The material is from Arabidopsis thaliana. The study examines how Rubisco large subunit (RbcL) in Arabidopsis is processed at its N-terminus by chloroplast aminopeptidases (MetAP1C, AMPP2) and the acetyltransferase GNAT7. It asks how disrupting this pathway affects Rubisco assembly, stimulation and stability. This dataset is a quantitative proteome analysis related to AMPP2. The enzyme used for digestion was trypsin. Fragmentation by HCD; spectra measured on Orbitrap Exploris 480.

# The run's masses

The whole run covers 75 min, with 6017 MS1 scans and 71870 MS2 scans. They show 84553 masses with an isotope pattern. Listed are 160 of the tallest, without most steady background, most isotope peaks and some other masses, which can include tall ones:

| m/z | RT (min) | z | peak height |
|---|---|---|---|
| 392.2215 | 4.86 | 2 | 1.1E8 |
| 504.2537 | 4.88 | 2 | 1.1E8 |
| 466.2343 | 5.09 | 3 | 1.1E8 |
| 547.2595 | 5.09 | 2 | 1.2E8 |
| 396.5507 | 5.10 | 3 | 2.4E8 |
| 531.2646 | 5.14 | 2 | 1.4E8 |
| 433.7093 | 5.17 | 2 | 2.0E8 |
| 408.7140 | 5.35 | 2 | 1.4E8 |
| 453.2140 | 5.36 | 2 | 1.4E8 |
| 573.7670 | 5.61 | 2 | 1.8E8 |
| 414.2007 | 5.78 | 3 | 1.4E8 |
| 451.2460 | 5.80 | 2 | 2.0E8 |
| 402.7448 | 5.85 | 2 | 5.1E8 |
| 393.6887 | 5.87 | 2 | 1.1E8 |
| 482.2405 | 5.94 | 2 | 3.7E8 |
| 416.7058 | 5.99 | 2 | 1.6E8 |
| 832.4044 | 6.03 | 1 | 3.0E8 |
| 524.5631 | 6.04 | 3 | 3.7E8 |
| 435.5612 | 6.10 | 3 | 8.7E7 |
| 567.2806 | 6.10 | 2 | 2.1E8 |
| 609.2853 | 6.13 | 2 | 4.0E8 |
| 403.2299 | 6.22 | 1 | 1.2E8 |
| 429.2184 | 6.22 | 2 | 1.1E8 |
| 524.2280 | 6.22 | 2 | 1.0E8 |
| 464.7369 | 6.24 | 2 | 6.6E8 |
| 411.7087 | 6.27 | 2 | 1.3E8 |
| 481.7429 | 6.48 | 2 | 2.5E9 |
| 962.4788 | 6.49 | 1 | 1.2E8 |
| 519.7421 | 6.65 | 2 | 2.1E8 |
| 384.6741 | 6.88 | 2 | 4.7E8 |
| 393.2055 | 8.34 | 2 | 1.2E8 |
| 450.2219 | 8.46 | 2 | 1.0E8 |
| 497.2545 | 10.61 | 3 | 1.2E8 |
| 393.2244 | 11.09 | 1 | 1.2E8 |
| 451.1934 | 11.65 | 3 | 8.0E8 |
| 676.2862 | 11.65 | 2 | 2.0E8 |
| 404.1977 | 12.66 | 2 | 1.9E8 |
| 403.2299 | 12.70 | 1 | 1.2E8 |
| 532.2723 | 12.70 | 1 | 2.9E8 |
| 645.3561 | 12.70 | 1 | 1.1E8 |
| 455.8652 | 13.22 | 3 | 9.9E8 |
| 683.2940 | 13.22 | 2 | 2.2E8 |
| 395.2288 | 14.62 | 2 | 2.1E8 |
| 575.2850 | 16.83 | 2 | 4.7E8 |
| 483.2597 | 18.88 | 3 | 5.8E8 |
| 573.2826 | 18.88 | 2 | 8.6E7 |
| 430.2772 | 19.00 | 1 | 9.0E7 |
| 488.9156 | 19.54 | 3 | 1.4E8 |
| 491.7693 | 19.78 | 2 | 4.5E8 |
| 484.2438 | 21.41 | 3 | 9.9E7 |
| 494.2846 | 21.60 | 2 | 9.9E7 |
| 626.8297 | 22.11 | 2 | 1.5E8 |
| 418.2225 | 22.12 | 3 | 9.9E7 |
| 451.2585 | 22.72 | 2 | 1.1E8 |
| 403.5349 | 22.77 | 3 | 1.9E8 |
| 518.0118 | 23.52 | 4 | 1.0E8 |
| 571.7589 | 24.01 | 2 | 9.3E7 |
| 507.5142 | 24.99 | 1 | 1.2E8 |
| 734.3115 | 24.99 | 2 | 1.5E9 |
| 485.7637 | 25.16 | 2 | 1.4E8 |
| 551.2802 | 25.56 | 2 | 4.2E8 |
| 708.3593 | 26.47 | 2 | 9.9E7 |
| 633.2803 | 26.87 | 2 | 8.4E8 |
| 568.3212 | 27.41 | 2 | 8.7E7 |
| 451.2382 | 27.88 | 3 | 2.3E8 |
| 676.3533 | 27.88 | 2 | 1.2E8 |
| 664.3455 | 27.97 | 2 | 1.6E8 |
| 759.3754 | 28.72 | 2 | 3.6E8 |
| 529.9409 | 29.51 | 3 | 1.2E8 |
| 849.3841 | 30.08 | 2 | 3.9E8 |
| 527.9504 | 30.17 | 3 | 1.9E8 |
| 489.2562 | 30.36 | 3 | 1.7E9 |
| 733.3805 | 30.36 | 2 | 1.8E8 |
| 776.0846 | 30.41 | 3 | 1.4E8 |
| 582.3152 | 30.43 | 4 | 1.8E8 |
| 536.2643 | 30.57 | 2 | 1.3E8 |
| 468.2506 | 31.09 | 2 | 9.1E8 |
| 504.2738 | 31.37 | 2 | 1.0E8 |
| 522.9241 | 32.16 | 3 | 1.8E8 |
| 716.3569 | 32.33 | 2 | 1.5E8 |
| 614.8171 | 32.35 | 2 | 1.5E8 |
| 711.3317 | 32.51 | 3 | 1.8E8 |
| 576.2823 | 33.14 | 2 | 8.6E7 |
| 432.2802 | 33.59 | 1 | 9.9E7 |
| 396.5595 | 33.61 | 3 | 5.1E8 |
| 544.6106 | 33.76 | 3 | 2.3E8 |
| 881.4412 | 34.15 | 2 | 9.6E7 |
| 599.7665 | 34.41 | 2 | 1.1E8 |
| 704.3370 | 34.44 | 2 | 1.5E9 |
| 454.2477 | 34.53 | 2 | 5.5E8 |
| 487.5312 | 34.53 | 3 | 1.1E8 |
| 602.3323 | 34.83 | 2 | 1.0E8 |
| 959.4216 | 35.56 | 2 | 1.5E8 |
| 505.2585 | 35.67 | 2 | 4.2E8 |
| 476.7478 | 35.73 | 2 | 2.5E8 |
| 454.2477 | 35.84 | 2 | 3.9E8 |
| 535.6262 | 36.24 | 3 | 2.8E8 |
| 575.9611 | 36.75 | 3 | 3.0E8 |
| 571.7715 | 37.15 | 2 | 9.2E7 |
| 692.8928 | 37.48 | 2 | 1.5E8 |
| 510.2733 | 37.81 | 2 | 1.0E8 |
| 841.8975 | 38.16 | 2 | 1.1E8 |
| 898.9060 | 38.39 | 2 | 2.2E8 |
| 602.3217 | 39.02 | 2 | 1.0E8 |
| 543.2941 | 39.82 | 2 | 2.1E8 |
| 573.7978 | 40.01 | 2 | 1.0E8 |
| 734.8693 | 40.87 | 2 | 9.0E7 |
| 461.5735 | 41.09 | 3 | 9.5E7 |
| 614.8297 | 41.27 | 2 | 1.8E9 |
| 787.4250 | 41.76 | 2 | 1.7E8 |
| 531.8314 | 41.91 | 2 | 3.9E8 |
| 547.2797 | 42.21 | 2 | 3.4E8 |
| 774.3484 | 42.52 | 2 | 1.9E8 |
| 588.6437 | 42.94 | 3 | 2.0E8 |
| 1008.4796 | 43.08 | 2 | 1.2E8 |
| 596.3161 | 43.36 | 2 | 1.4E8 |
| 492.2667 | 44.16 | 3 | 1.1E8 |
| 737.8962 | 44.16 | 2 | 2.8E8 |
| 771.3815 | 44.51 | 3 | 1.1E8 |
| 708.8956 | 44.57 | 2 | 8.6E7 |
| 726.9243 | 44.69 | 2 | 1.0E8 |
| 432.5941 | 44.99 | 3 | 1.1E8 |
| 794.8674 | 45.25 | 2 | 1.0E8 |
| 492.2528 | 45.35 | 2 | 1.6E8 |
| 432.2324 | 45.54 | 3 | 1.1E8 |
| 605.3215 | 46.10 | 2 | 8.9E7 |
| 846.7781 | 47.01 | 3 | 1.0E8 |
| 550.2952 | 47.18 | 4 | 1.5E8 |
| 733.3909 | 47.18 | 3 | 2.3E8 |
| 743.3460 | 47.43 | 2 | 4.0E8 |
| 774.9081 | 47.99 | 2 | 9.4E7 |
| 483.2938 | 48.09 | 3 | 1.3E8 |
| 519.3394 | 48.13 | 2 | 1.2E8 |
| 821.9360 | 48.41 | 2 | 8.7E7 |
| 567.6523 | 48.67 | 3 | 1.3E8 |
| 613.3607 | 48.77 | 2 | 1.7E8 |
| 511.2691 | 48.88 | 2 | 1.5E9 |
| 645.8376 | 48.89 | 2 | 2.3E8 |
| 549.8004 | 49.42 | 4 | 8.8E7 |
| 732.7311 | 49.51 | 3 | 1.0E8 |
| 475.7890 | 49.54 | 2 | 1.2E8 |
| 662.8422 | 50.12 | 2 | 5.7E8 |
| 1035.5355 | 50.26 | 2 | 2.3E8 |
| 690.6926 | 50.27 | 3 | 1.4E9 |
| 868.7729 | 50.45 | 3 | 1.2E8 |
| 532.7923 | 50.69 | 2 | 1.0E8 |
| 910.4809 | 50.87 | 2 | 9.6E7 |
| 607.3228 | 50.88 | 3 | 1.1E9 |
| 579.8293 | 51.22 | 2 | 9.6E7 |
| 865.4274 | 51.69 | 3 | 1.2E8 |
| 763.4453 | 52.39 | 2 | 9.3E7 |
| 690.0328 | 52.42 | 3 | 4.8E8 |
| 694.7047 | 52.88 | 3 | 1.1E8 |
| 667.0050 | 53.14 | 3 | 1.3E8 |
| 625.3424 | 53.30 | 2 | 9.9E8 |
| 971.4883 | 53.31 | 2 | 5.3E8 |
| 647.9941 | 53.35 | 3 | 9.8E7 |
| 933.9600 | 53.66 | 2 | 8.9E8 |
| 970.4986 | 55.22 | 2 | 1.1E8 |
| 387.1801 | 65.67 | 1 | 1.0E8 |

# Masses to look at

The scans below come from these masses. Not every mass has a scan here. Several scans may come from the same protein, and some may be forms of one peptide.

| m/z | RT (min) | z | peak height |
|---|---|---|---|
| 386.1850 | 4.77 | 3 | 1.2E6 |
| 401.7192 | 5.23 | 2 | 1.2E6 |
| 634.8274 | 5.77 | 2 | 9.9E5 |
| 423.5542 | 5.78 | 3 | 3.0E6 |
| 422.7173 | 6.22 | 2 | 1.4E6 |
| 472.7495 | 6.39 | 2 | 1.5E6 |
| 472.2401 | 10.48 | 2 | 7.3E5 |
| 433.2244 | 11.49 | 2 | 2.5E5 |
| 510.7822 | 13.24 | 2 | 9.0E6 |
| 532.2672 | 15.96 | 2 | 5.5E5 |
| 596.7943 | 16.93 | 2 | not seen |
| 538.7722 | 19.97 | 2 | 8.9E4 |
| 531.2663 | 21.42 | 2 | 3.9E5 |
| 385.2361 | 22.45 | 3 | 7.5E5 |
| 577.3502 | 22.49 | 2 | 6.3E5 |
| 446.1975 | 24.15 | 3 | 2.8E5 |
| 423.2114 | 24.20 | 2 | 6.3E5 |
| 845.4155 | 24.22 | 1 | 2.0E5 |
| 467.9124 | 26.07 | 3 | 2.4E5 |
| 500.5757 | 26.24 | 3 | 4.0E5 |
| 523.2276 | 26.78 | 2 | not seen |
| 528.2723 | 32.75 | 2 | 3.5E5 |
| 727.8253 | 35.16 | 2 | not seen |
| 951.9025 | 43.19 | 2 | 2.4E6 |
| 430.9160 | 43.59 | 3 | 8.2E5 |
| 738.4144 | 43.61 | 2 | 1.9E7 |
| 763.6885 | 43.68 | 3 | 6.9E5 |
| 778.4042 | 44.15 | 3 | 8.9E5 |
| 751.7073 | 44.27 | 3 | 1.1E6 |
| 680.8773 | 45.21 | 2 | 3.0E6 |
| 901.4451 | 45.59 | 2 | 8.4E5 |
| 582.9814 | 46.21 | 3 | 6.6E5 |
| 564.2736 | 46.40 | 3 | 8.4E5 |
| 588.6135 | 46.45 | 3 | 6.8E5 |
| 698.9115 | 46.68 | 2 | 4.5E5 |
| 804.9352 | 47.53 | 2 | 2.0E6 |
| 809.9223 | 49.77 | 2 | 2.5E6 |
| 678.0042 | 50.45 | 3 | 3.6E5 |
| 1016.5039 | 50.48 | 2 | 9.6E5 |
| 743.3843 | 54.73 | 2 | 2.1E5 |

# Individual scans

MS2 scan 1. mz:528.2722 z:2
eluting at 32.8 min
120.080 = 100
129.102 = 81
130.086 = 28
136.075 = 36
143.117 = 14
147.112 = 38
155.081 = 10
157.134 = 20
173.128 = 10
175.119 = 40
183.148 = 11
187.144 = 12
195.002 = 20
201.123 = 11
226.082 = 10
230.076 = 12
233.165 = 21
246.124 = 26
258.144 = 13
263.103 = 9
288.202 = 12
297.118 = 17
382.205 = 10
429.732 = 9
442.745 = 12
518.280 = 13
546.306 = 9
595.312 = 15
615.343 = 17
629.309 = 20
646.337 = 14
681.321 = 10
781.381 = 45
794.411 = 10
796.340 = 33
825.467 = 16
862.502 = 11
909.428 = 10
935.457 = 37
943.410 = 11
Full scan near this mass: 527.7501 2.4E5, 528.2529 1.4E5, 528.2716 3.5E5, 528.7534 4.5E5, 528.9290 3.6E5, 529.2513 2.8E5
Fragment assignments: 147.112 -> y1+; 518.280 -> y4+; 646.337 -> y5+; 226.082 -> b2+; 297.118 -> b3+; 909.428 -> b8+; 129.102 -> y1-H2O+; 130.086 -> y1-NH3+; 258.144 -> y2-H2O+; 629.309 -> y5-NH3+
Possible identities:
1. (-17.03)-QNAIQLEEK	confident, 99%

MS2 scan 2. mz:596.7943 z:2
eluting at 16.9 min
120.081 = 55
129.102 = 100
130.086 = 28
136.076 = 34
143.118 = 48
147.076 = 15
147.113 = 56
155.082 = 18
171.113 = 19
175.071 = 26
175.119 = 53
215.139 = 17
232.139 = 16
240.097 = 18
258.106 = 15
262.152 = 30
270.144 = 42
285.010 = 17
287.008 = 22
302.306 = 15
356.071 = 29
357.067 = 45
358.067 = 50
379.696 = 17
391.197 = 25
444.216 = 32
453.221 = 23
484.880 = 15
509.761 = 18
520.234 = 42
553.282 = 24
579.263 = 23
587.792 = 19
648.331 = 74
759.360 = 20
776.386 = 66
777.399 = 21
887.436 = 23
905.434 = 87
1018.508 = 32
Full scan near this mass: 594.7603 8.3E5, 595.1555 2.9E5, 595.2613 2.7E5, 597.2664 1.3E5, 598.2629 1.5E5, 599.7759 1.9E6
Fragment assignments: 175.119 -> y1+; 262.152 -> y2+; 391.197 -> y3+; 520.234 -> y4+; 648.331 -> y5+; 776.386 -> y6+; 905.434 -> y7+; 453.221 -> y7++; 1018.508 -> y8+; 509.761 -> y8++; 553.282 -> y9++; 175.071 -> b2+; 759.360 -> y6-NH3+; 379.696 -> y6-H2O++; 887.436 -> y7-H2O+; 444.216 -> y7-H2O++; 270.144 -> b3-H2O+; 147.076 -> a2+; 587.792 -> p-H2O++
Possible identities:
1. SSIEQKEESR	confident, 99%

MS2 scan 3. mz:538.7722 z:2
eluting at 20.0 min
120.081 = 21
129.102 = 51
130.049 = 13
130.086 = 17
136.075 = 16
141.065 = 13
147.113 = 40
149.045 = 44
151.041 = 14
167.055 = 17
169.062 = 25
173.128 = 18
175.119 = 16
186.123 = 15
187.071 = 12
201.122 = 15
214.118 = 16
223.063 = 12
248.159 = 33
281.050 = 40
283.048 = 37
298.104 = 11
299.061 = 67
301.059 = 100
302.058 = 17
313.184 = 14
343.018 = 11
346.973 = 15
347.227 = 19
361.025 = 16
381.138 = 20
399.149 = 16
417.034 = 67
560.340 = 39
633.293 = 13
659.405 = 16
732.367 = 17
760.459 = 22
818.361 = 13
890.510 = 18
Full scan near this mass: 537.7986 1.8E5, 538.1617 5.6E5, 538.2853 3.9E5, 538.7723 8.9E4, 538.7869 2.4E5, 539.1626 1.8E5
Fragment assignments: 147.113 -> y1+; 633.293 -> y5+; 732.367 -> y6+; 129.102 -> y1-H2O+; 130.086 -> y1-NH3+; 136.075 -> Y immonium
Possible identities:
1. GSSLVDAYHK	probable, 90%

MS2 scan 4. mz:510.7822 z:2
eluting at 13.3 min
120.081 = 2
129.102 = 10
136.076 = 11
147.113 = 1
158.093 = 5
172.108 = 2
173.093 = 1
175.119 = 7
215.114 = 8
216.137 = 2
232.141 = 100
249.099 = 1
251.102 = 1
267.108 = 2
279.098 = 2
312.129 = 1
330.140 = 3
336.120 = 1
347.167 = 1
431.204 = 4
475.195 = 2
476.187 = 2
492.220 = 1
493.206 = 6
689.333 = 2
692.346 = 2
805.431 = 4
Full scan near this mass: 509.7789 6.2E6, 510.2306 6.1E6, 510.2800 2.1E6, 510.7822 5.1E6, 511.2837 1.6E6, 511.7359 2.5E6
Fragment assignments: 147.113 -> y1+; 692.346 -> y6+; 805.431 -> y7+; 216.137 -> b2+; 129.102 -> y1-H2O+
Possible identities:
1. SKIESELSK	probable, 90%

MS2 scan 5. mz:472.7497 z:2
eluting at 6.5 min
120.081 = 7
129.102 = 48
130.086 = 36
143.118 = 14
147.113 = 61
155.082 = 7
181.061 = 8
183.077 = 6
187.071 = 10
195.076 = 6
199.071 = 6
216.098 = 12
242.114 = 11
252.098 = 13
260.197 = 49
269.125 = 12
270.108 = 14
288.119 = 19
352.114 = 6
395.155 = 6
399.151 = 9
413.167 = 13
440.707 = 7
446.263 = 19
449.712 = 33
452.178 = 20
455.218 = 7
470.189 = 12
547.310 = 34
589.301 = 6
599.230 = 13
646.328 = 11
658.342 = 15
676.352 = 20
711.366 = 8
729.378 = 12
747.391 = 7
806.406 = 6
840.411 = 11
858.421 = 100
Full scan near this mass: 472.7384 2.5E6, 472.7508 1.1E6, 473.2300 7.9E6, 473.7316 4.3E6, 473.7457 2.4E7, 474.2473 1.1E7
Fragment assignments: 589.301 -> y6+; 646.328 -> y7+; 143.118 -> a2+
Possible identities:
1. GLQGTAAGNR	possible, 60%
2. anything else	possible, 40%

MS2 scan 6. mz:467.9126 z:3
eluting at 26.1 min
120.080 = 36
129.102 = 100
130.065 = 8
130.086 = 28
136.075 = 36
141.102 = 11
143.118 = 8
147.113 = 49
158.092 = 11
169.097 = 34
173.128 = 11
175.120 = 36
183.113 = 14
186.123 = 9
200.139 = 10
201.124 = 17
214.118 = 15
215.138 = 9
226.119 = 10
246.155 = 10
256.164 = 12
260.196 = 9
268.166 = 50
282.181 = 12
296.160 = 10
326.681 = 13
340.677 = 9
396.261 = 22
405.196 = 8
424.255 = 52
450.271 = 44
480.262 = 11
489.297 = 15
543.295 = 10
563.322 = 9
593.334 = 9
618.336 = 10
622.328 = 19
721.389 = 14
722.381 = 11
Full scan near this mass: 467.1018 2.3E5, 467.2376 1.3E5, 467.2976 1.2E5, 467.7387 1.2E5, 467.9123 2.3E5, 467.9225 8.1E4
Fragment assignments: 175.120 -> y1+; 480.262 -> y4+; 593.334 -> y5+; 722.381 -> y6+; 543.295 -> b5+; 340.677 -> b6++; 405.196 -> b7++; 158.092 -> y1-NH3+; 120.080 -> F immonium
Possible identities:
1. GRETVHELFGTR	probable, 90%

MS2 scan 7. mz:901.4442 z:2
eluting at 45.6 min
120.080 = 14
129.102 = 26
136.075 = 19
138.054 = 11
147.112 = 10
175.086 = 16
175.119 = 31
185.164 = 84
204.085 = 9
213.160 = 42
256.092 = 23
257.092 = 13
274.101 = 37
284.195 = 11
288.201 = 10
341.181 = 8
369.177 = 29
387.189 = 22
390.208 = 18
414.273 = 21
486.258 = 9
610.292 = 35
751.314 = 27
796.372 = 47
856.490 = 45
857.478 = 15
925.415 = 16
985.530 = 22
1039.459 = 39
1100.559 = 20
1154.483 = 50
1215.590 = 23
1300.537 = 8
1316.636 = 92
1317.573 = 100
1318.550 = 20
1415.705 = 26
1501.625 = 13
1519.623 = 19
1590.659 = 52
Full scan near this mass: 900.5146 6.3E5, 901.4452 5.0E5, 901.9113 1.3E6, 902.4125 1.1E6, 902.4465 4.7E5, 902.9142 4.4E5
Fragment assignments: 175.119 -> y1+; 288.201 -> y2+; 856.490 -> y7+; 985.530 -> y8+; 1100.559 -> y9+; 1215.590 -> y10+; 1316.636 -> y11+; 1415.705 -> y12+; 274.101 -> b3+; 387.189 -> b4+; 486.258 -> b5+; 256.092 -> b3-H2O+; 369.177 -> b4-H2O+
Possible identities:
1. DGTLVTDDEPTLEQLR	confident, 99%

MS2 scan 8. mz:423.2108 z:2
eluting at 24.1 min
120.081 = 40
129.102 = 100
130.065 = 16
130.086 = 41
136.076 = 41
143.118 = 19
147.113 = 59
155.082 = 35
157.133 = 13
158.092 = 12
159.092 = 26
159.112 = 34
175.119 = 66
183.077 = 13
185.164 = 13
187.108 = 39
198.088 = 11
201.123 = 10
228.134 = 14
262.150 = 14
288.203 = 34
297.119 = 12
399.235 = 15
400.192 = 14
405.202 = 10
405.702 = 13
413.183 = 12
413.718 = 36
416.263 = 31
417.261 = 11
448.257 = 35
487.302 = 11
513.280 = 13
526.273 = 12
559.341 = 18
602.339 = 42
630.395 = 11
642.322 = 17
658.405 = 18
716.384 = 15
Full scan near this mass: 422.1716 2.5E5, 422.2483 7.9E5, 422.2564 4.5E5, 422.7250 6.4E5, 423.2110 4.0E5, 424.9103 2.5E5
Fragment assignments: 147.113 -> y1+; 448.257 -> y4+; 183.077 -> b2+; 297.119 -> b3+; 129.102 -> y1-H2O+; 130.086 -> y1-NH3+; 716.384 -> y7-H2O+; 155.082 -> a2+; 120.081 -> F immonium
Possible identities:
1. (-17.03)-QANTPGFK	confident, 98%

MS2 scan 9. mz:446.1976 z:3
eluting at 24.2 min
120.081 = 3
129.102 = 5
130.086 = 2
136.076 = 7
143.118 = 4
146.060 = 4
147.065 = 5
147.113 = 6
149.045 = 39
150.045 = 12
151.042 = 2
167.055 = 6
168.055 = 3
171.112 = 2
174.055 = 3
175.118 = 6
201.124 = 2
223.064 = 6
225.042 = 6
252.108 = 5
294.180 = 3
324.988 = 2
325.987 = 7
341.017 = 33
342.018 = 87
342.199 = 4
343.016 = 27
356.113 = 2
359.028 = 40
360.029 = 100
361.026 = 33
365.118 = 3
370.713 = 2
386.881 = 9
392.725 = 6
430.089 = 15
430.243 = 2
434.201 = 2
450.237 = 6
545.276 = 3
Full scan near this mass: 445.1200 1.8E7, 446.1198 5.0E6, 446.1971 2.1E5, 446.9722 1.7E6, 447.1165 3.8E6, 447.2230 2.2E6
Fragment assignments: -
Possible identities: no reliable match

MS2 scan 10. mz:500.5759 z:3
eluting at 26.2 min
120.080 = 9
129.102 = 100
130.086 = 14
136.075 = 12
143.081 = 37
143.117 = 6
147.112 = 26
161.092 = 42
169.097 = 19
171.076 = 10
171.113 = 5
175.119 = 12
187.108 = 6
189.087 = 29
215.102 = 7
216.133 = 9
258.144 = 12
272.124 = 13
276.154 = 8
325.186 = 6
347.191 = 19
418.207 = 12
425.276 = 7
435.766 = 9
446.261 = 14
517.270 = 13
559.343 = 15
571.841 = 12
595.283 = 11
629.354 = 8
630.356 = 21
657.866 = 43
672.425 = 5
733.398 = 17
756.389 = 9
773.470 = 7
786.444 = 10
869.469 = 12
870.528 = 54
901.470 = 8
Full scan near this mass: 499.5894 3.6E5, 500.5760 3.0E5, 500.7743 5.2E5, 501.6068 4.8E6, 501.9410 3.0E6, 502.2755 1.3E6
Fragment assignments: 175.119 -> y1+; 595.283 -> y5+; 120.080 -> F immonium; 136.075 -> Y immonium
Possible identities:
1. QQVEEYKDFASR	possible, 60%
2. anything else	possible, 40%
Another precursor seems to contribute: VDGVIVGADR/2 at m/z 500.77, with 215.102 -> b2+; 272.124 -> b3+; 418.207 -> y4+; 517.270 -> y5+; 630.356 -> y6+; 786.444 -> y8+; 901.470 -> y9+

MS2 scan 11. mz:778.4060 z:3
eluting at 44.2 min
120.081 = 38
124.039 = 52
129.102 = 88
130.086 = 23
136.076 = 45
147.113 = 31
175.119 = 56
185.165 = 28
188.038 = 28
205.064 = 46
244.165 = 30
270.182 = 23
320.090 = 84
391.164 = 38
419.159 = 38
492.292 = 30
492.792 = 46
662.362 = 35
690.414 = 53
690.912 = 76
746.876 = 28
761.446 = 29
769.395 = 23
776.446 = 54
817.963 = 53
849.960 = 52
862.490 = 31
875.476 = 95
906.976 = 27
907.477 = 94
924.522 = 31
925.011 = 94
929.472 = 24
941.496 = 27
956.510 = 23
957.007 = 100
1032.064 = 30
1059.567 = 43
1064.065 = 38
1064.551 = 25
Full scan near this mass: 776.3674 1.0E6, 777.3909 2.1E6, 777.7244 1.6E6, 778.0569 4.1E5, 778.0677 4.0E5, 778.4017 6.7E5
Fragment assignments: 175.119 -> y1+; 662.362 -> y5+; 761.446 -> y6+; 862.490 -> y7+; 929.472 -> b9+
Possible identities:
1. SKENSLVNGIGQDQTVM(+15.99)LNLR picked at isotope +1	likely, 80%
2. anything else	unlikely, 20%

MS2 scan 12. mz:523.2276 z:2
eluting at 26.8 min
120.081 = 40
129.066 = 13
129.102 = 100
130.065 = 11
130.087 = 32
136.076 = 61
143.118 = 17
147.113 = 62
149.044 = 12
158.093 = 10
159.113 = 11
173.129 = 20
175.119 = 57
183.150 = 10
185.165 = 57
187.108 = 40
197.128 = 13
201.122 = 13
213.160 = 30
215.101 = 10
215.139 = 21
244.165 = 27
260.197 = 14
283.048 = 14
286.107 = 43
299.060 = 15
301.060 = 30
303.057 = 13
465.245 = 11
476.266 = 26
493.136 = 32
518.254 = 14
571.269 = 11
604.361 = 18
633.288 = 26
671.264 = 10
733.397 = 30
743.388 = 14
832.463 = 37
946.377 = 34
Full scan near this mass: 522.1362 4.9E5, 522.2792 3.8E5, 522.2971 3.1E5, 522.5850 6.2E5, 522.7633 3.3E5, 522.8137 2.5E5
Fragment assignments: -
Possible identities: unidentified

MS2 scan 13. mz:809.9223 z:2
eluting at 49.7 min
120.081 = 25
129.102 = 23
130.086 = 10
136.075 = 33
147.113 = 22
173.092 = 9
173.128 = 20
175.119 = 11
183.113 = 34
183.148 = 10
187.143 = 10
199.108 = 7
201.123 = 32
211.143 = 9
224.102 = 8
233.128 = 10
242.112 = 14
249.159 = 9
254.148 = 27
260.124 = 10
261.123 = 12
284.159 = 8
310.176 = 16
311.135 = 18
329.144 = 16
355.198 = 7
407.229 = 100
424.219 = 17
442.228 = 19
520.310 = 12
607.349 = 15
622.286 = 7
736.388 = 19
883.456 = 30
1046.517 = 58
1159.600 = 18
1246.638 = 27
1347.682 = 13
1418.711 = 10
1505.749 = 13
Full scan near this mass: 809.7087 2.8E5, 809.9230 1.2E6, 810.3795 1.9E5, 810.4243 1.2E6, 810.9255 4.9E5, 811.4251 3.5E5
Fragment assignments: 147.113 -> y1+; 310.176 -> y2+; 407.229 -> y3+; 520.310 -> y4+; 607.349 -> y5+; 442.228 -> y7++; 1046.517 -> y8+; 1159.600 -> y9+; 1246.638 -> y10+; 1347.682 -> y11+; 1418.711 -> y12+; 1505.749 -> y13+; 201.123 -> b2+; 736.388 -> b7+; 883.456 -> b8+; 129.102 -> y1-H2O+; 130.086 -> y1-NH3+; 183.113 -> b2-H2O+; 254.148 -> b3-H2O+; 355.198 -> b4-H2O+; 173.128 -> a2+; 173.092 -> int. AT; 183.148 -> int. LP-CO; 211.143 -> int. LP; 233.128 -> int. PY-CO; 242.112 -> int. SAT-H2O; 260.124 -> int. SAT; 261.123 -> int. PY; 424.219 -> int. IYF; 120.081 -> F immonium; 136.075 -> Y immonium
Possible identities:
1. ISATSIYFESLPYK	confident, 99%

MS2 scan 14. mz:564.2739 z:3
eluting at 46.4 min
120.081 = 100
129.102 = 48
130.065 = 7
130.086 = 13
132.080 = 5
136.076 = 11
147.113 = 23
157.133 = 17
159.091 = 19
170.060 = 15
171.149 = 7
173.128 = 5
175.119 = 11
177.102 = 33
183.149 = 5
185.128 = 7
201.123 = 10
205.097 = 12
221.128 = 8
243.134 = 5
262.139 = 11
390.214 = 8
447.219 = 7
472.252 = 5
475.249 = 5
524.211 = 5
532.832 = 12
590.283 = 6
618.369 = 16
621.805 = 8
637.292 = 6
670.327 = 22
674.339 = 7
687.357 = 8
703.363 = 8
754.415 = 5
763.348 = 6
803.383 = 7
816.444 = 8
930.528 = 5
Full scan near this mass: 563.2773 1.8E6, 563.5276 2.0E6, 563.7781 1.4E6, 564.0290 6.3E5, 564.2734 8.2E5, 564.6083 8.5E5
Fragment assignments: 147.113 -> y1+; 262.139 -> y2+; 475.249 -> y4+; 590.283 -> y5+; 703.363 -> y6+; 816.444 -> y7+; 621.805 -> y11++; 670.327 -> y12++; 447.219 -> y12+++; 205.097 -> b2+; 129.102 -> y1-H2O+; 130.086 -> y1-NH3+; 177.102 -> a2+; 524.211 -> int. PSDSH; 637.292 -> int. PSDSHL; 120.081 -> F immonium
Possible identities:
1. GFFPSDSHLLDNVDK	confident, 99%

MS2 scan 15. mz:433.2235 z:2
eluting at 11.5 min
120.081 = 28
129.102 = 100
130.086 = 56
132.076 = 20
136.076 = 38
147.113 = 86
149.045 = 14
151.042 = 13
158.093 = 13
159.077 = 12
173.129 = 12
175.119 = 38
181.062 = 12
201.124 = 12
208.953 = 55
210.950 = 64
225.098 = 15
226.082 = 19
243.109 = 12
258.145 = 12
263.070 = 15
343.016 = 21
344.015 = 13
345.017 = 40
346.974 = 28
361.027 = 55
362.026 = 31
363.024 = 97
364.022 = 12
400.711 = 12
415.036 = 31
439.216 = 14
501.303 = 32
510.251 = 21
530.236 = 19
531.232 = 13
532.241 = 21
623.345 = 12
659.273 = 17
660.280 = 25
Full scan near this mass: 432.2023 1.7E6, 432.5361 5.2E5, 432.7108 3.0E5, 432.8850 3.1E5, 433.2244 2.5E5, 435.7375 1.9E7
Fragment assignments: 147.113 -> y1+; 439.216 -> y3+; 510.251 -> y4+; 623.345 -> y5+; 243.109 -> b2+; 129.102 -> y1-H2O+; 130.086 -> y1-NH3+; 258.145 -> y2-H2O+; 225.098 -> b2-H2O+; 226.082 -> b2-NH3+; 136.076 -> Y immonium
Possible identities:
1. NQIAYEK	probable, 95%

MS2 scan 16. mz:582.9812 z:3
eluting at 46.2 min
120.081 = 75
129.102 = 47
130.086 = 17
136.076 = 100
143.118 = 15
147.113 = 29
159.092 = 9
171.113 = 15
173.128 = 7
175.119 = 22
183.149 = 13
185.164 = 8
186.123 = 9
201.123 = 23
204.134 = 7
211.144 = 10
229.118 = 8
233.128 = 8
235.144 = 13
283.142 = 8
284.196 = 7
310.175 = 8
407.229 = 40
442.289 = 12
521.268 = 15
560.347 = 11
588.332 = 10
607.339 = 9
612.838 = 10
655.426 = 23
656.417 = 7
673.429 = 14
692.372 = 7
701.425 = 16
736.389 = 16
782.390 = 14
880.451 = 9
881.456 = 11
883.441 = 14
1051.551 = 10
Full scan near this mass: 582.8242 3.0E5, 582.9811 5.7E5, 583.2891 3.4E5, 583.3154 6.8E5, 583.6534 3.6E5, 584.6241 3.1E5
Compared with scan 13, this peptide measures about 128.09 Da heavier. The peaks in common include scan 13's y1+, y2+, y3+ and y5+.
Fragment assignments: 147.113 -> y1+; 310.175 -> y2+; 407.229 -> y3+; 607.339 -> y5+; 736.389 -> y6+; 883.441 -> y7+; 588.332 -> b6+; 701.425 -> b7+; 129.102 -> y1-H2O+; 130.086 -> y1-NH3+; 173.128 -> int. IS-CO; 183.149 -> int. LP-CO; 201.123 -> int. IS; 211.144 -> int. LP; 120.081 -> F immonium; 136.076 -> Y immonium
Possible identities:
1. KISATSIYFESLPYK	confident, 99%

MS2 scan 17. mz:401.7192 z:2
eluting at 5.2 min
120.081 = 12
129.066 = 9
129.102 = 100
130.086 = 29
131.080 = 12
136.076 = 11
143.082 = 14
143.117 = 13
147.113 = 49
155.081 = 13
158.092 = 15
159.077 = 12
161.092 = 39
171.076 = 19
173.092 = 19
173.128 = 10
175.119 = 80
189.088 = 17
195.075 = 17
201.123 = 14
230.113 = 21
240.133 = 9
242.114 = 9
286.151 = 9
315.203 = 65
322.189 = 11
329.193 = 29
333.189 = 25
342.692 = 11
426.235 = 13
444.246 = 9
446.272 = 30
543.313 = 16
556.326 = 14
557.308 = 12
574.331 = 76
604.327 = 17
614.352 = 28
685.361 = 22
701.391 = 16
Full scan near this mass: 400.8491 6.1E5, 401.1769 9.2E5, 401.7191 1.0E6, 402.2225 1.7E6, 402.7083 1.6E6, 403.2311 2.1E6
Fragment assignments: 147.113 -> y1+; 315.203 -> y3+; 444.246 -> y4+; 543.313 -> y5+; 614.352 -> y6+; 701.391 -> y7+; 189.088 -> b2+; 129.102 -> y1-H2O+; 130.086 -> y1-NH3+; 201.123 -> y2-NH3+; 426.235 -> y4-H2O+; 171.076 -> b2-H2O+; 242.114 -> b3-H2O+; 161.092 -> a2+
Possible identities:
1. TSAVEPAK	confident, 99%

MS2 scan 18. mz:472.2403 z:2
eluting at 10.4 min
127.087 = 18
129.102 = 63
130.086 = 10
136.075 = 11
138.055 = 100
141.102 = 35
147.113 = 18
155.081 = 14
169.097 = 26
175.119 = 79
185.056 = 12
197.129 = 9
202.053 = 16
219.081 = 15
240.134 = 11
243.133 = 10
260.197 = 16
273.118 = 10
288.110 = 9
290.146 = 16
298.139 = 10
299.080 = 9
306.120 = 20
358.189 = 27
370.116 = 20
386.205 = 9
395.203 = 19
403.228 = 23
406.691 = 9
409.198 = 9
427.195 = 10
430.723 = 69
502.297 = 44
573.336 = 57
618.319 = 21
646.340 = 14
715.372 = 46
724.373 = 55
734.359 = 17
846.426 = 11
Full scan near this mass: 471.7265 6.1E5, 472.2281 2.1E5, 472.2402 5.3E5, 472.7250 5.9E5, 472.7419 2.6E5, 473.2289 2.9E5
Fragment assignments: 646.340 -> y5+; 846.426 -> y7+; 169.097 -> b2+; 298.139 -> b3+; 406.691 -> b7++; 243.133 -> y2-H2O+; 141.102 -> a2+
Possible identities:
1. PAEEQKEI	possible, 55%
2. anything else	possible, 45%

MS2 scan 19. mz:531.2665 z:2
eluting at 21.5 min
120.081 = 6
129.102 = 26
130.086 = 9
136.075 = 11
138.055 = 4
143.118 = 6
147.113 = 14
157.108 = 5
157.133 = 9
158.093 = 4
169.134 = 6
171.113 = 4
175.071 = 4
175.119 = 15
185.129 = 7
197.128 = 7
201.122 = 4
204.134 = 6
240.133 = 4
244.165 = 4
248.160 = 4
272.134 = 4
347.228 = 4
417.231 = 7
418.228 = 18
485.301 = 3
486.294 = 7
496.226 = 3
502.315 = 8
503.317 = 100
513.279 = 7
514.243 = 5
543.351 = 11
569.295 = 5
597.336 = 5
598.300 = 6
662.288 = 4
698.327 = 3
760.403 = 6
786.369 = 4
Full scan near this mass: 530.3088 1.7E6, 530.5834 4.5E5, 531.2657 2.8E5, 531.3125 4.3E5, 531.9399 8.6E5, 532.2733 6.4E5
Fragment assignments: 147.113 -> y1+; 597.336 -> y5+; 760.403 -> y6+; 786.369 -> b7+; 129.102 -> y1-H2O+; 130.086 -> y1-NH3+; 175.071 -> a2+; 136.075 -> Y immonium
Possible identities:
1. DSVYHLAEK	probable, 90%

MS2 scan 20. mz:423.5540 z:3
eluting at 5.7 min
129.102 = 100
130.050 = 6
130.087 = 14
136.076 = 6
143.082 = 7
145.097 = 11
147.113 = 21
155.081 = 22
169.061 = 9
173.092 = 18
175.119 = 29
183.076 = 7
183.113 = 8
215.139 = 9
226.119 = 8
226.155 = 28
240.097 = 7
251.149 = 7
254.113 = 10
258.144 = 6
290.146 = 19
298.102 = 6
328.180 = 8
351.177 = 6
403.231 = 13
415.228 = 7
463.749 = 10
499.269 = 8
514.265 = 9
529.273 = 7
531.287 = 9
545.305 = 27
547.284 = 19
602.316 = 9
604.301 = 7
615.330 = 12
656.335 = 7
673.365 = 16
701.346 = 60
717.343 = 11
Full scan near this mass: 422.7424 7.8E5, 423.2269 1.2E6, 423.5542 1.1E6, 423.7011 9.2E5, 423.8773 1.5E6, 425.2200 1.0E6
Fragment assignments: 147.113 -> y1+; 701.346 -> y6+; 351.177 -> y6++; 415.228 -> y7++; 463.749 -> y8++; 499.269 -> y9++; 129.102 -> y1-H2O+; 130.087 -> y1-NH3+; 258.144 -> y2-NH3+; 183.076 -> b2-H2O+; 254.113 -> b3-H2O+; 173.092 -> a2+
Possible identities:
1. EAAAPKPAEEQK	confident, 99%

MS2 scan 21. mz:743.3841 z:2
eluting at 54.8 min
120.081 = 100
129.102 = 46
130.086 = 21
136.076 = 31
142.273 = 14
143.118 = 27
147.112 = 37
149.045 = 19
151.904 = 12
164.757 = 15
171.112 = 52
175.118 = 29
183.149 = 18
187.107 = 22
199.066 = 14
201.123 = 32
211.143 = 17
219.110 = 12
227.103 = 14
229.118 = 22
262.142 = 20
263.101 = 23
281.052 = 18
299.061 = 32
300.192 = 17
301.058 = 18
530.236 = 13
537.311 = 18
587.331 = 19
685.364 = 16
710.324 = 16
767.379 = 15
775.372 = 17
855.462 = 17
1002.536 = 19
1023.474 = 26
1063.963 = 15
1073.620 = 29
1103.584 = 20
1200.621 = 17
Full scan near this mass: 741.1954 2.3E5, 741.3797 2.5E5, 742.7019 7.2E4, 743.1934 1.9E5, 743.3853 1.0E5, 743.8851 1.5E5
Fragment assignments: 147.112 -> y1+; 262.142 -> y2+; 685.364 -> y5+; 855.462 -> y7+; 1002.536 -> y8+; 1103.584 -> y9+; 1200.621 -> y10+; 171.112 -> b2+; 129.102 -> y1-H2O+; 130.086 -> y1-NH3+; 143.118 -> a2+; 201.123 -> int. ID-CO; 229.118 -> int. ID; 120.081 -> F immonium; 136.076 -> Y immonium
Possible identities:
1. VADPTFLGYFIDK	confident, 99%

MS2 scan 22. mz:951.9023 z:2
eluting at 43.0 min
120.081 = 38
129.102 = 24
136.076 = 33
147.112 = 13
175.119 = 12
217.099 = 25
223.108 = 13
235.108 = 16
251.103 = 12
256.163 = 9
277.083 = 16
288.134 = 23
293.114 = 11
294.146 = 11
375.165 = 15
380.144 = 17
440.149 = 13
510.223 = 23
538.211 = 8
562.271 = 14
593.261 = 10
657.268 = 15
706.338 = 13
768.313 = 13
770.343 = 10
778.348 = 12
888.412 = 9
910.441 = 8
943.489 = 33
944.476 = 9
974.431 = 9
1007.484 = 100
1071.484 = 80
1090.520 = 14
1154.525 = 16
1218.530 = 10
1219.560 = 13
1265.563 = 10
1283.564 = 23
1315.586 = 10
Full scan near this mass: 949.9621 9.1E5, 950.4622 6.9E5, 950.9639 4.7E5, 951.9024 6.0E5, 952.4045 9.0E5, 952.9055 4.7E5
Fragment assignments: 147.112 -> y1+; 770.343 -> y6+; 974.431 -> y8+; 1071.484 -> y9+; 1218.530 -> y10+; 235.108 -> b2+; 129.102 -> y1-H2O+; 293.114 -> y2-NH3+; 1154.525 -> y10-CH4SO+; 1283.564 -> y11-CH4SO+; 217.099 -> b2-H2O+; 288.134 -> b3-H2O+; 375.165 -> b4-H2O+; 380.144 -> int. SYE; 440.149 -> int. YEM(+15.99); 120.081 -> F immonium; 136.076 -> Y immonium
Possible identities:
1. FSASYEM(+15.99)PGFLMSEM(+31.99)K	unlikely, 20%
2. FSASYEM(+15.99)PGFLM(+31.99)SEMK	unlikely, 20%
3. anything else	possible, 60%
Too few site-determining ions to place the modification firmly.

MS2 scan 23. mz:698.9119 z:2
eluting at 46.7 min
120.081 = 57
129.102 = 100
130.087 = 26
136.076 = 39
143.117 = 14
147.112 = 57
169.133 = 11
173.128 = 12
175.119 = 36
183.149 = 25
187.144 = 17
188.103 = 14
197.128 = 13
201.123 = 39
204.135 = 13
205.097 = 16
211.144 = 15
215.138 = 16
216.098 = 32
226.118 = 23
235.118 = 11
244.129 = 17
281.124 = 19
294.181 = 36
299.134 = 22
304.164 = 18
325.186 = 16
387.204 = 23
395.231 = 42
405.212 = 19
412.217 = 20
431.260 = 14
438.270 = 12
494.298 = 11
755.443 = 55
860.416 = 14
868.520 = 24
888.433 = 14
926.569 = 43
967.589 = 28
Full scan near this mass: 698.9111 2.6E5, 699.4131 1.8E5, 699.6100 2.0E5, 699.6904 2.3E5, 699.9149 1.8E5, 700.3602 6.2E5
Fragment assignments: 147.112 -> y1+; 204.135 -> y2+; 431.260 -> y4+; 755.443 -> y7+; 868.520 -> y8+; 967.589 -> y9+; 216.098 -> b2+; 129.102 -> y1-H2O+; 130.087 -> y1-NH3+; 299.134 -> b3-H2O+; 412.217 -> b4-H2O+; 188.103 -> a2+; 325.186 -> int. PVQ; 438.270 -> int. LPVQ
Possible identities:
1. NTTIVLPVQINGK	confident, 99%

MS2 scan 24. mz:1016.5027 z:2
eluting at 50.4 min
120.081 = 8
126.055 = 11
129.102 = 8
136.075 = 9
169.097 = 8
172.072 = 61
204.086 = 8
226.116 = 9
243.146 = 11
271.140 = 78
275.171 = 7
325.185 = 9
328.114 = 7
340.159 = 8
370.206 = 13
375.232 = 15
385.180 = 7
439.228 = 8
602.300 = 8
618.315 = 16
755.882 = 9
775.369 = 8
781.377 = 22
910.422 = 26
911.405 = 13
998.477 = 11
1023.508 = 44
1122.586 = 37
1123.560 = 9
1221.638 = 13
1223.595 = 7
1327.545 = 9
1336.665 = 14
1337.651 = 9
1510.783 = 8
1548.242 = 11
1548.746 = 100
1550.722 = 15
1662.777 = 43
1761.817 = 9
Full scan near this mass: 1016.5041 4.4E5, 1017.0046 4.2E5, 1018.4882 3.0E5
Fragment assignments: 375.232 -> y3+; 618.315 -> y6+; 781.377 -> y7+; 1023.508 -> y9+; 1221.638 -> y11+; 1336.665 -> y12+; 1548.746 -> y14+; 1662.777 -> y15+; 172.072 -> b2+; 271.140 -> b3+; 370.206 -> b4+; 910.422 -> b9+; 243.146 -> a3+; 328.114 -> int. PDD; 136.075 -> Y immonium
Possible identities:
1. GNVVNPDDVVLEYGADSLR	confident, 99%

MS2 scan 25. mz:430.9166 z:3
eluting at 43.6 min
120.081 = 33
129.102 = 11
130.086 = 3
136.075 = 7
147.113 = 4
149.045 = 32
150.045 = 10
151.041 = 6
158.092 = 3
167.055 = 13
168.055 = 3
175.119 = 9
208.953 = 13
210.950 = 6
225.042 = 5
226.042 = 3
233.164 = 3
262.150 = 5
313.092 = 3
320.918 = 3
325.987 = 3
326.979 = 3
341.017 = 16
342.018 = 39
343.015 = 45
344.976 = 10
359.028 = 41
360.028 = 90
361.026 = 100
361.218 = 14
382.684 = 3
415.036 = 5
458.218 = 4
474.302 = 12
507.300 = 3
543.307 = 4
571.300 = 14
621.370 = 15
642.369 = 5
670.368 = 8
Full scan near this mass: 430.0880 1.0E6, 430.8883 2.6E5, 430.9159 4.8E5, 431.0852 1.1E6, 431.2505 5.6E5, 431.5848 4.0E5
Fragment assignments: 175.119 -> y1+; 262.150 -> y2+; 361.218 -> y3+; 474.302 -> y4+; 621.370 -> y5+; 458.218 -> b4+; 571.300 -> b5+; 670.368 -> b6+; 158.092 -> y1-NH3+; 507.300 -> b5-CH4SO+; 543.307 -> a5+; 642.369 -> a6+; 120.081 -> F immonium
Possible identities:
1. M(+15.99)RPGLVFLVSR	confident, 99%

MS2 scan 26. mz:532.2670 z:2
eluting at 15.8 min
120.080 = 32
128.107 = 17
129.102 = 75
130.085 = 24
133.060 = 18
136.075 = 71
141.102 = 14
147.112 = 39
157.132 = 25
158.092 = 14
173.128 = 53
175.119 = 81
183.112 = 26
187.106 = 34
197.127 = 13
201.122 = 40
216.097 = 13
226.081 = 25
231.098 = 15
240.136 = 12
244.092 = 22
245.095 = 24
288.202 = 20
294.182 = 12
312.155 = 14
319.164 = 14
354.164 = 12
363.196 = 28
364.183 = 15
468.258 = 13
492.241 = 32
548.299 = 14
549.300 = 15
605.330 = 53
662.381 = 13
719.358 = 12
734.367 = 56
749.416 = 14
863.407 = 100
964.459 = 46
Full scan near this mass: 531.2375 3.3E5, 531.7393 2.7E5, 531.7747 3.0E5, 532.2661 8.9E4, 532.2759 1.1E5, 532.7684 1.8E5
Fragment assignments: 175.119 -> y1+; 363.196 -> y3+; 492.241 -> y4+; 605.330 -> y5+; 734.367 -> y6+; 863.407 -> y7+; 964.459 -> y8+; 201.122 -> b2+; 158.092 -> y1-NH3+; 183.112 -> b2-H2O+; 312.155 -> b3-H2O+; 173.128 -> a2+; 231.098 -> int. TE
Possible identities:
1. VTEEIESTR	confident, 99%

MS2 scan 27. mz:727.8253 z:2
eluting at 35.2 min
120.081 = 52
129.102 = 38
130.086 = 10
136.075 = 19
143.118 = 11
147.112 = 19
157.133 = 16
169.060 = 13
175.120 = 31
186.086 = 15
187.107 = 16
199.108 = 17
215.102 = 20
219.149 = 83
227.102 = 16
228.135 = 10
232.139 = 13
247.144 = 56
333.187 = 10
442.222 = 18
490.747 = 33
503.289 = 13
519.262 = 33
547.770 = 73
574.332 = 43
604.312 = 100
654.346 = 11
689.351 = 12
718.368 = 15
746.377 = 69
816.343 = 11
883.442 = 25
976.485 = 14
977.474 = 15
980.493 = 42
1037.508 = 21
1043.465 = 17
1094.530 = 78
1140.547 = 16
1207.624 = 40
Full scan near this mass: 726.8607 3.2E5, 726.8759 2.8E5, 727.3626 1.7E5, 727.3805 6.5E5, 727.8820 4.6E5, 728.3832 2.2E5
Fragment assignments: 147.112 -> y1+; 816.343 -> y6+; 1043.465 -> y9+; 186.086 -> b2+; 129.102 -> y1-H2O+; 130.086 -> y1-NH3+; 169.060 -> b2-NH3+; 120.081 -> F immonium; 136.075 -> Y immonium
Possible identities:
1. GQPEGAVYDFEDK	probable, 90%

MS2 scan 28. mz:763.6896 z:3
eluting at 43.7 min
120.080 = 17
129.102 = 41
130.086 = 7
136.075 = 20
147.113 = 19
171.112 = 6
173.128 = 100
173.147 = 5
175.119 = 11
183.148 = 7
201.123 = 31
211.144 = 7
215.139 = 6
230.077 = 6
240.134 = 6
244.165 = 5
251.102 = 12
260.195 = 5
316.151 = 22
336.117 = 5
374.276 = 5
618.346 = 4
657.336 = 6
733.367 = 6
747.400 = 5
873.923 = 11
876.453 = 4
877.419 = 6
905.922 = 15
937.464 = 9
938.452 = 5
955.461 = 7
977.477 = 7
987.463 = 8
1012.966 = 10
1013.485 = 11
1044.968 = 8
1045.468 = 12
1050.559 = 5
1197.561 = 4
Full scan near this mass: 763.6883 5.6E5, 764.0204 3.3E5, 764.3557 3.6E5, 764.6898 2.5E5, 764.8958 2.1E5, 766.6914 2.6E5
Fragment assignments: 147.113 -> y1+; 374.276 -> y3+; 618.346 -> y5+; 733.367 -> y6+; 937.464 -> y8+; 1050.559 -> y9+; 1197.561 -> y10+; 877.419 -> y15++; 905.922 -> y16++; 987.463 -> y17++; 1044.968 -> y18++; 201.123 -> b2+; 316.151 -> b3+; 129.102 -> y1-H2O+; 130.086 -> y1-NH3+; 873.923 -> y16-CH4SO++; 955.461 -> y17-CH4SO++; 1012.966 -> y18-CH4SO++; 173.128 -> a2+; 171.112 -> int. LG; 336.117 -> int. DYG; 120.080 -> F immonium; 136.075 -> Y immonium; 1045.468 -> y18++ M+1
Possible identities:
1. SLDYGANFSHM(+15.99)LGFDDEKVK	confident, 99%

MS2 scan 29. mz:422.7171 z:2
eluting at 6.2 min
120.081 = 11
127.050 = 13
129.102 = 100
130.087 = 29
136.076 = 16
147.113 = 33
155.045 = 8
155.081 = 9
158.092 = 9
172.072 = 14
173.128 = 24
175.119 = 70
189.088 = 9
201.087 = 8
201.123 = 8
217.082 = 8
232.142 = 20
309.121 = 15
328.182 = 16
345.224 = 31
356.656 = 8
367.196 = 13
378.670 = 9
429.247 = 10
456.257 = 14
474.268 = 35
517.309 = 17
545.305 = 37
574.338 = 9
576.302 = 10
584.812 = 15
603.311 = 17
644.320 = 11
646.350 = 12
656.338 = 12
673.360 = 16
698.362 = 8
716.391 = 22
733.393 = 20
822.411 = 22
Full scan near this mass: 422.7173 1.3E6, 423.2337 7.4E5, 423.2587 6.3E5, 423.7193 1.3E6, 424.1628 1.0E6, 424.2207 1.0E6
Fragment assignments: 175.119 -> y1+; 232.142 -> y2+; 345.224 -> y3+; 474.268 -> y4+; 545.305 -> y5+; 673.360 -> y6+; 172.072 -> b2+; 158.092 -> y1-NH3+; 456.257 -> y4-H2O+; 656.338 -> y6-NH3+; 328.182 -> y6-H2O++; 155.045 -> b2-NH3+
Possible identities:
1. GNQAELGR	confident, 99%

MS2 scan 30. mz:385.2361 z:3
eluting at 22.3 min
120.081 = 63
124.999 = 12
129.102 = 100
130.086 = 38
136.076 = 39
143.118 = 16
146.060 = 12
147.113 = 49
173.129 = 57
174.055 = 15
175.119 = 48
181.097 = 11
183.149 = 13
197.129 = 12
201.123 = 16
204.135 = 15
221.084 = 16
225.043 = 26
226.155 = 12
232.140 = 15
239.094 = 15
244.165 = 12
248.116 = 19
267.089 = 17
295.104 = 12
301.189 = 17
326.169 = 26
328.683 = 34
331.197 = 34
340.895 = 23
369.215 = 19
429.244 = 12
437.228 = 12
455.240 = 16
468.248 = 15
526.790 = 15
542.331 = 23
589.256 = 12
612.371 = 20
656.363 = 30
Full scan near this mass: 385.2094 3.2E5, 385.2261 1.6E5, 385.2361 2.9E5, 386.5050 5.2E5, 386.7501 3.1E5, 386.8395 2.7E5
Fragment assignments: 147.113 -> y1+; 244.165 -> y2+; 301.189 -> y3+; 429.244 -> y4+; 542.331 -> y5+; 226.155 -> b2+; 612.371 -> b6+; 129.102 -> y1-H2O+; 130.086 -> y1-NH3+
Possible identities:
1. KPTVSVIQGPK	confident, 99%

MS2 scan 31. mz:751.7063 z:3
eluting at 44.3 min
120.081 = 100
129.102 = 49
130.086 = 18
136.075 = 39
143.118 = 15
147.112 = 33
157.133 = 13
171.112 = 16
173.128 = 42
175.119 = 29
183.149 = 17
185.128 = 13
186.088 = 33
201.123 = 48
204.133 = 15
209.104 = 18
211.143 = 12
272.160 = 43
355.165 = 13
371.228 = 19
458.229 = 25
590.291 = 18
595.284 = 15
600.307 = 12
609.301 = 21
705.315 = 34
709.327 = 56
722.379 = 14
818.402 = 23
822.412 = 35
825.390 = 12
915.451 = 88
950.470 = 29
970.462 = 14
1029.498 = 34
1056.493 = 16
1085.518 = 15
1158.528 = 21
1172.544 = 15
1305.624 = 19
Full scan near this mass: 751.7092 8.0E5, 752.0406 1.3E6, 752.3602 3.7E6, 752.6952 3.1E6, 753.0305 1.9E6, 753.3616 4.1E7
Fragment assignments: 147.112 -> y1+; 204.133 -> y2+; 609.301 -> y6+; 722.379 -> y7+; 970.462 -> y9+; 201.123 -> b2+; 272.160 -> b3+; 371.228 -> b4+; 129.102 -> y1-H2O+; 130.086 -> y1-NH3+; 173.128 -> a2+; 136.075 -> Y immonium
Possible identities:
1. TVAVIGPNSDVTETM(+15.99)IGNYAGK	probable, 90%
Another precursor seems to contribute: AHAESVNLQFENPLDENTAR/3 at m/z 752.36, with 175.119 -> y1+; 209.104 -> b2+; 590.291 -> y5+; 595.284 -> b6+; 705.315 -> y6+; 709.327 -> b7+; 818.402 -> y7+; 822.412 -> b8+; 915.451 -> y8+; 950.470 -> b9+; 1029.498 -> y9+; 1158.528 -> y10+

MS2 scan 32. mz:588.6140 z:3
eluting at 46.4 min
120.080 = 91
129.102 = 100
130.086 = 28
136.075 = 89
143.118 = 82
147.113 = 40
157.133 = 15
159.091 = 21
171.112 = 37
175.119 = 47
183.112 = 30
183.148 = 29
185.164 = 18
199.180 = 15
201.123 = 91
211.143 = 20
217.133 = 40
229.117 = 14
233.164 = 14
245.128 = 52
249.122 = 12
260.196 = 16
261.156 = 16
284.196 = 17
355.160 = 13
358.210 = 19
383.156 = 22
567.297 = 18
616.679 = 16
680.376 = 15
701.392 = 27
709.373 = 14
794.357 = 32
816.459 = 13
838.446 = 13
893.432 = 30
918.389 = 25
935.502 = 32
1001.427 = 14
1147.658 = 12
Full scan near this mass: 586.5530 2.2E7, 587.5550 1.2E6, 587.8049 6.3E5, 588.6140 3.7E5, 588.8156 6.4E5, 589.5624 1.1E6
Fragment assignments: 175.119 -> y1+; 918.389 -> y8+; 229.117 -> b2+; 245.128 -> y2-NH3+; 1001.427 -> y9-CH4SO+; 201.123 -> a2+; 358.210 -> int. IPF; 120.080 -> F immonium
Possible identities:
1. DIPFIIM(+15.99)TSDDTHSR	possible, 60%
2. anything else	possible, 40%

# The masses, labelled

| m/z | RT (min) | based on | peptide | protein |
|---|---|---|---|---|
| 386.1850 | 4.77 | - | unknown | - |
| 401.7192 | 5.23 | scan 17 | TSAVEPAK | At1g75280 |
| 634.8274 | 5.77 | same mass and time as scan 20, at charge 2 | EAAAPKPAEEQK | GRF4 |
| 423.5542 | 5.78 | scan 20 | EAAAPKPAEEQK | GRF4 |
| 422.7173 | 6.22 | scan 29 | GNQAELGR | At3g61080 |
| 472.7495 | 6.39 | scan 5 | GLQGTAAGNR (uncertain) | BXL1, if the peptide is right |
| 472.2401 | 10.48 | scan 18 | PAEEQKEI (uncertain) | GRF4, if the peptide is right |
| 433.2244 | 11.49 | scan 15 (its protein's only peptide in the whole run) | NQIAYEK | L-lactate dehydrogenase (Q8LBD5) (rests on one peptide) |
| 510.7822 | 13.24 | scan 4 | SKIESELSK | GRF4 |
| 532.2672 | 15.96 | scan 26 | VTEEIESTR | EMB2369 |
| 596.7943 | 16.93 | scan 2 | SSIEQKEESR | GRF4 (or a close relative) |
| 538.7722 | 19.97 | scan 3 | GSSLVDAYHK | PIP |
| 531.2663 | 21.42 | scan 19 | DSVYHLAEK | GLCNAC1PUT1 (or a close relative) |
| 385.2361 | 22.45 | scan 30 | KPTVSVIQGPK | CLC2 |
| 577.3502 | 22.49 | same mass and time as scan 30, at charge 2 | KPTVSVIQGPK | CLC2 |
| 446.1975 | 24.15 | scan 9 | unknown | - |
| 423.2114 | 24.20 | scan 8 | (-17.03)-QANTPGFK | SHM4 |
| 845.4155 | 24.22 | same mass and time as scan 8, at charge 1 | (-17.03)-QANTPGFK | SHM4 |
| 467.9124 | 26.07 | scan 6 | GRETVHELFGTR | SPS2 |
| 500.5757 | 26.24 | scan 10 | QQVEEYKDFASR (uncertain) | EMB2369, if the peptide is right |
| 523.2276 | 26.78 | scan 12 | unknown | - |
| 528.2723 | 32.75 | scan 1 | (-17.03)-QNAIQLEEK | CLC2 |
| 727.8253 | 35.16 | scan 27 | GQPEGAVYDFEDK | SHM4 |
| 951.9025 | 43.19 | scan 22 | FSASYEM(+15.99)PGFLMSEM(+31.99)K (only a guess) | SHM4, if the peptide is right |
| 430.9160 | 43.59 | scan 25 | M(+15.99)RPGLVFLVSR | SPS2 |
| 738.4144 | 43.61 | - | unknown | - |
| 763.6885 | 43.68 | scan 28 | SLDYGANFSHM(+15.99)LGFDDEKVK | CSY4 |
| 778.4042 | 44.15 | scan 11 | SKENSLVNGIGQDQTVM(+15.99)LNLR picked at isotope +1 (uncertain) | SPS2, if the peptide is right |
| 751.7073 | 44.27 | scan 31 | TVAVIGPNSDVTETM(+15.99)IGNYAGK | BXL1 |
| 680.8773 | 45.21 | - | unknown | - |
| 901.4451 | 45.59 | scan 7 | DGTLVTDDEPTLEQLR | EMB2369 |
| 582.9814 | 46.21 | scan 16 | KISATSIYFESLPYK | SHM4 |
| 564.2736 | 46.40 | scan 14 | GFFPSDSHLLDNVDK | PIP |
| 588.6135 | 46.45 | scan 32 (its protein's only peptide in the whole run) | DIPFIIM(+15.99)TSDDTHSR (uncertain) | USP, if the peptide is right (rests on one peptide) |
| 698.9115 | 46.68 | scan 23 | NTTIVLPVQINGK | EMB2369 |
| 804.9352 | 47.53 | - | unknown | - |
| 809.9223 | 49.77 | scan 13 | ISATSIYFESLPYK | SHM4 |
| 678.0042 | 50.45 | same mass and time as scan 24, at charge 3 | GNVVNPDDVVLEYGADSLR | EMB2369 |
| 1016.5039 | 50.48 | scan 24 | GNVVNPDDVVLEYGADSLR | EMB2369 |
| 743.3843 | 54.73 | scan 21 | VADPTFLGYFIDK | GLCNAC1PUT1 (or a close relative) |

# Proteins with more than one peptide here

- Scans 1 and 30: 2 peptides of Clathrin light chain 2 (CLC2, O04209). These scans cover residues 97-105 and 193-203 of its 258 residues.
- Scans 2, 4 and 20: 3 peptides of 14-3-3-like protein GF14 phi (GRF4, P46077). These scans cover residues 73-82, 96-104 and 254-265 of its 267 residues. 1 of the peptides could also come from a close relative. Scan 18 may belong here too.
- Scans 3 and 14: 2 peptides of Proline iminopeptidase (PIP, P93732). These scans cover residues 234-243 and 301-315 of its 380 residues.
- Scans 6 and 25: 2 peptides of Solanesyl diphosphate synthase 2, chloroplastic (SPS2, Q76FS5). These scans cover residues 139-149 and 193-204 of its 417 residues. Scan 11 may belong here too.
- Scans 7, 23, 24 and 26: 4 peptides of Leucine--tRNA ligase, chloroplastic/mitochondrial (EMB2369, Q9XEA0). These scans cover residues 736-754, 800-815, 824-832 and 901-913 of its 973 residues. Scan 10 may belong here too.
- Scans 8, 13, 16 and 27: 4 peptides of Serine hydroxymethyltransferase 4 (SHM4, O23254). These scans cover residues 146-160, 266-278 and 305-312 of its 471 residues. Scan 22 may belong here too.
- Scans 19 and 21: 2 peptides of UDP-N-acetylglucosamine diphosphorylase 1 (GLCNAC1PUT1, Q940S3). These scans cover residues 289-301 and 381-389 of its 505 residues. Each could also come from a close relative.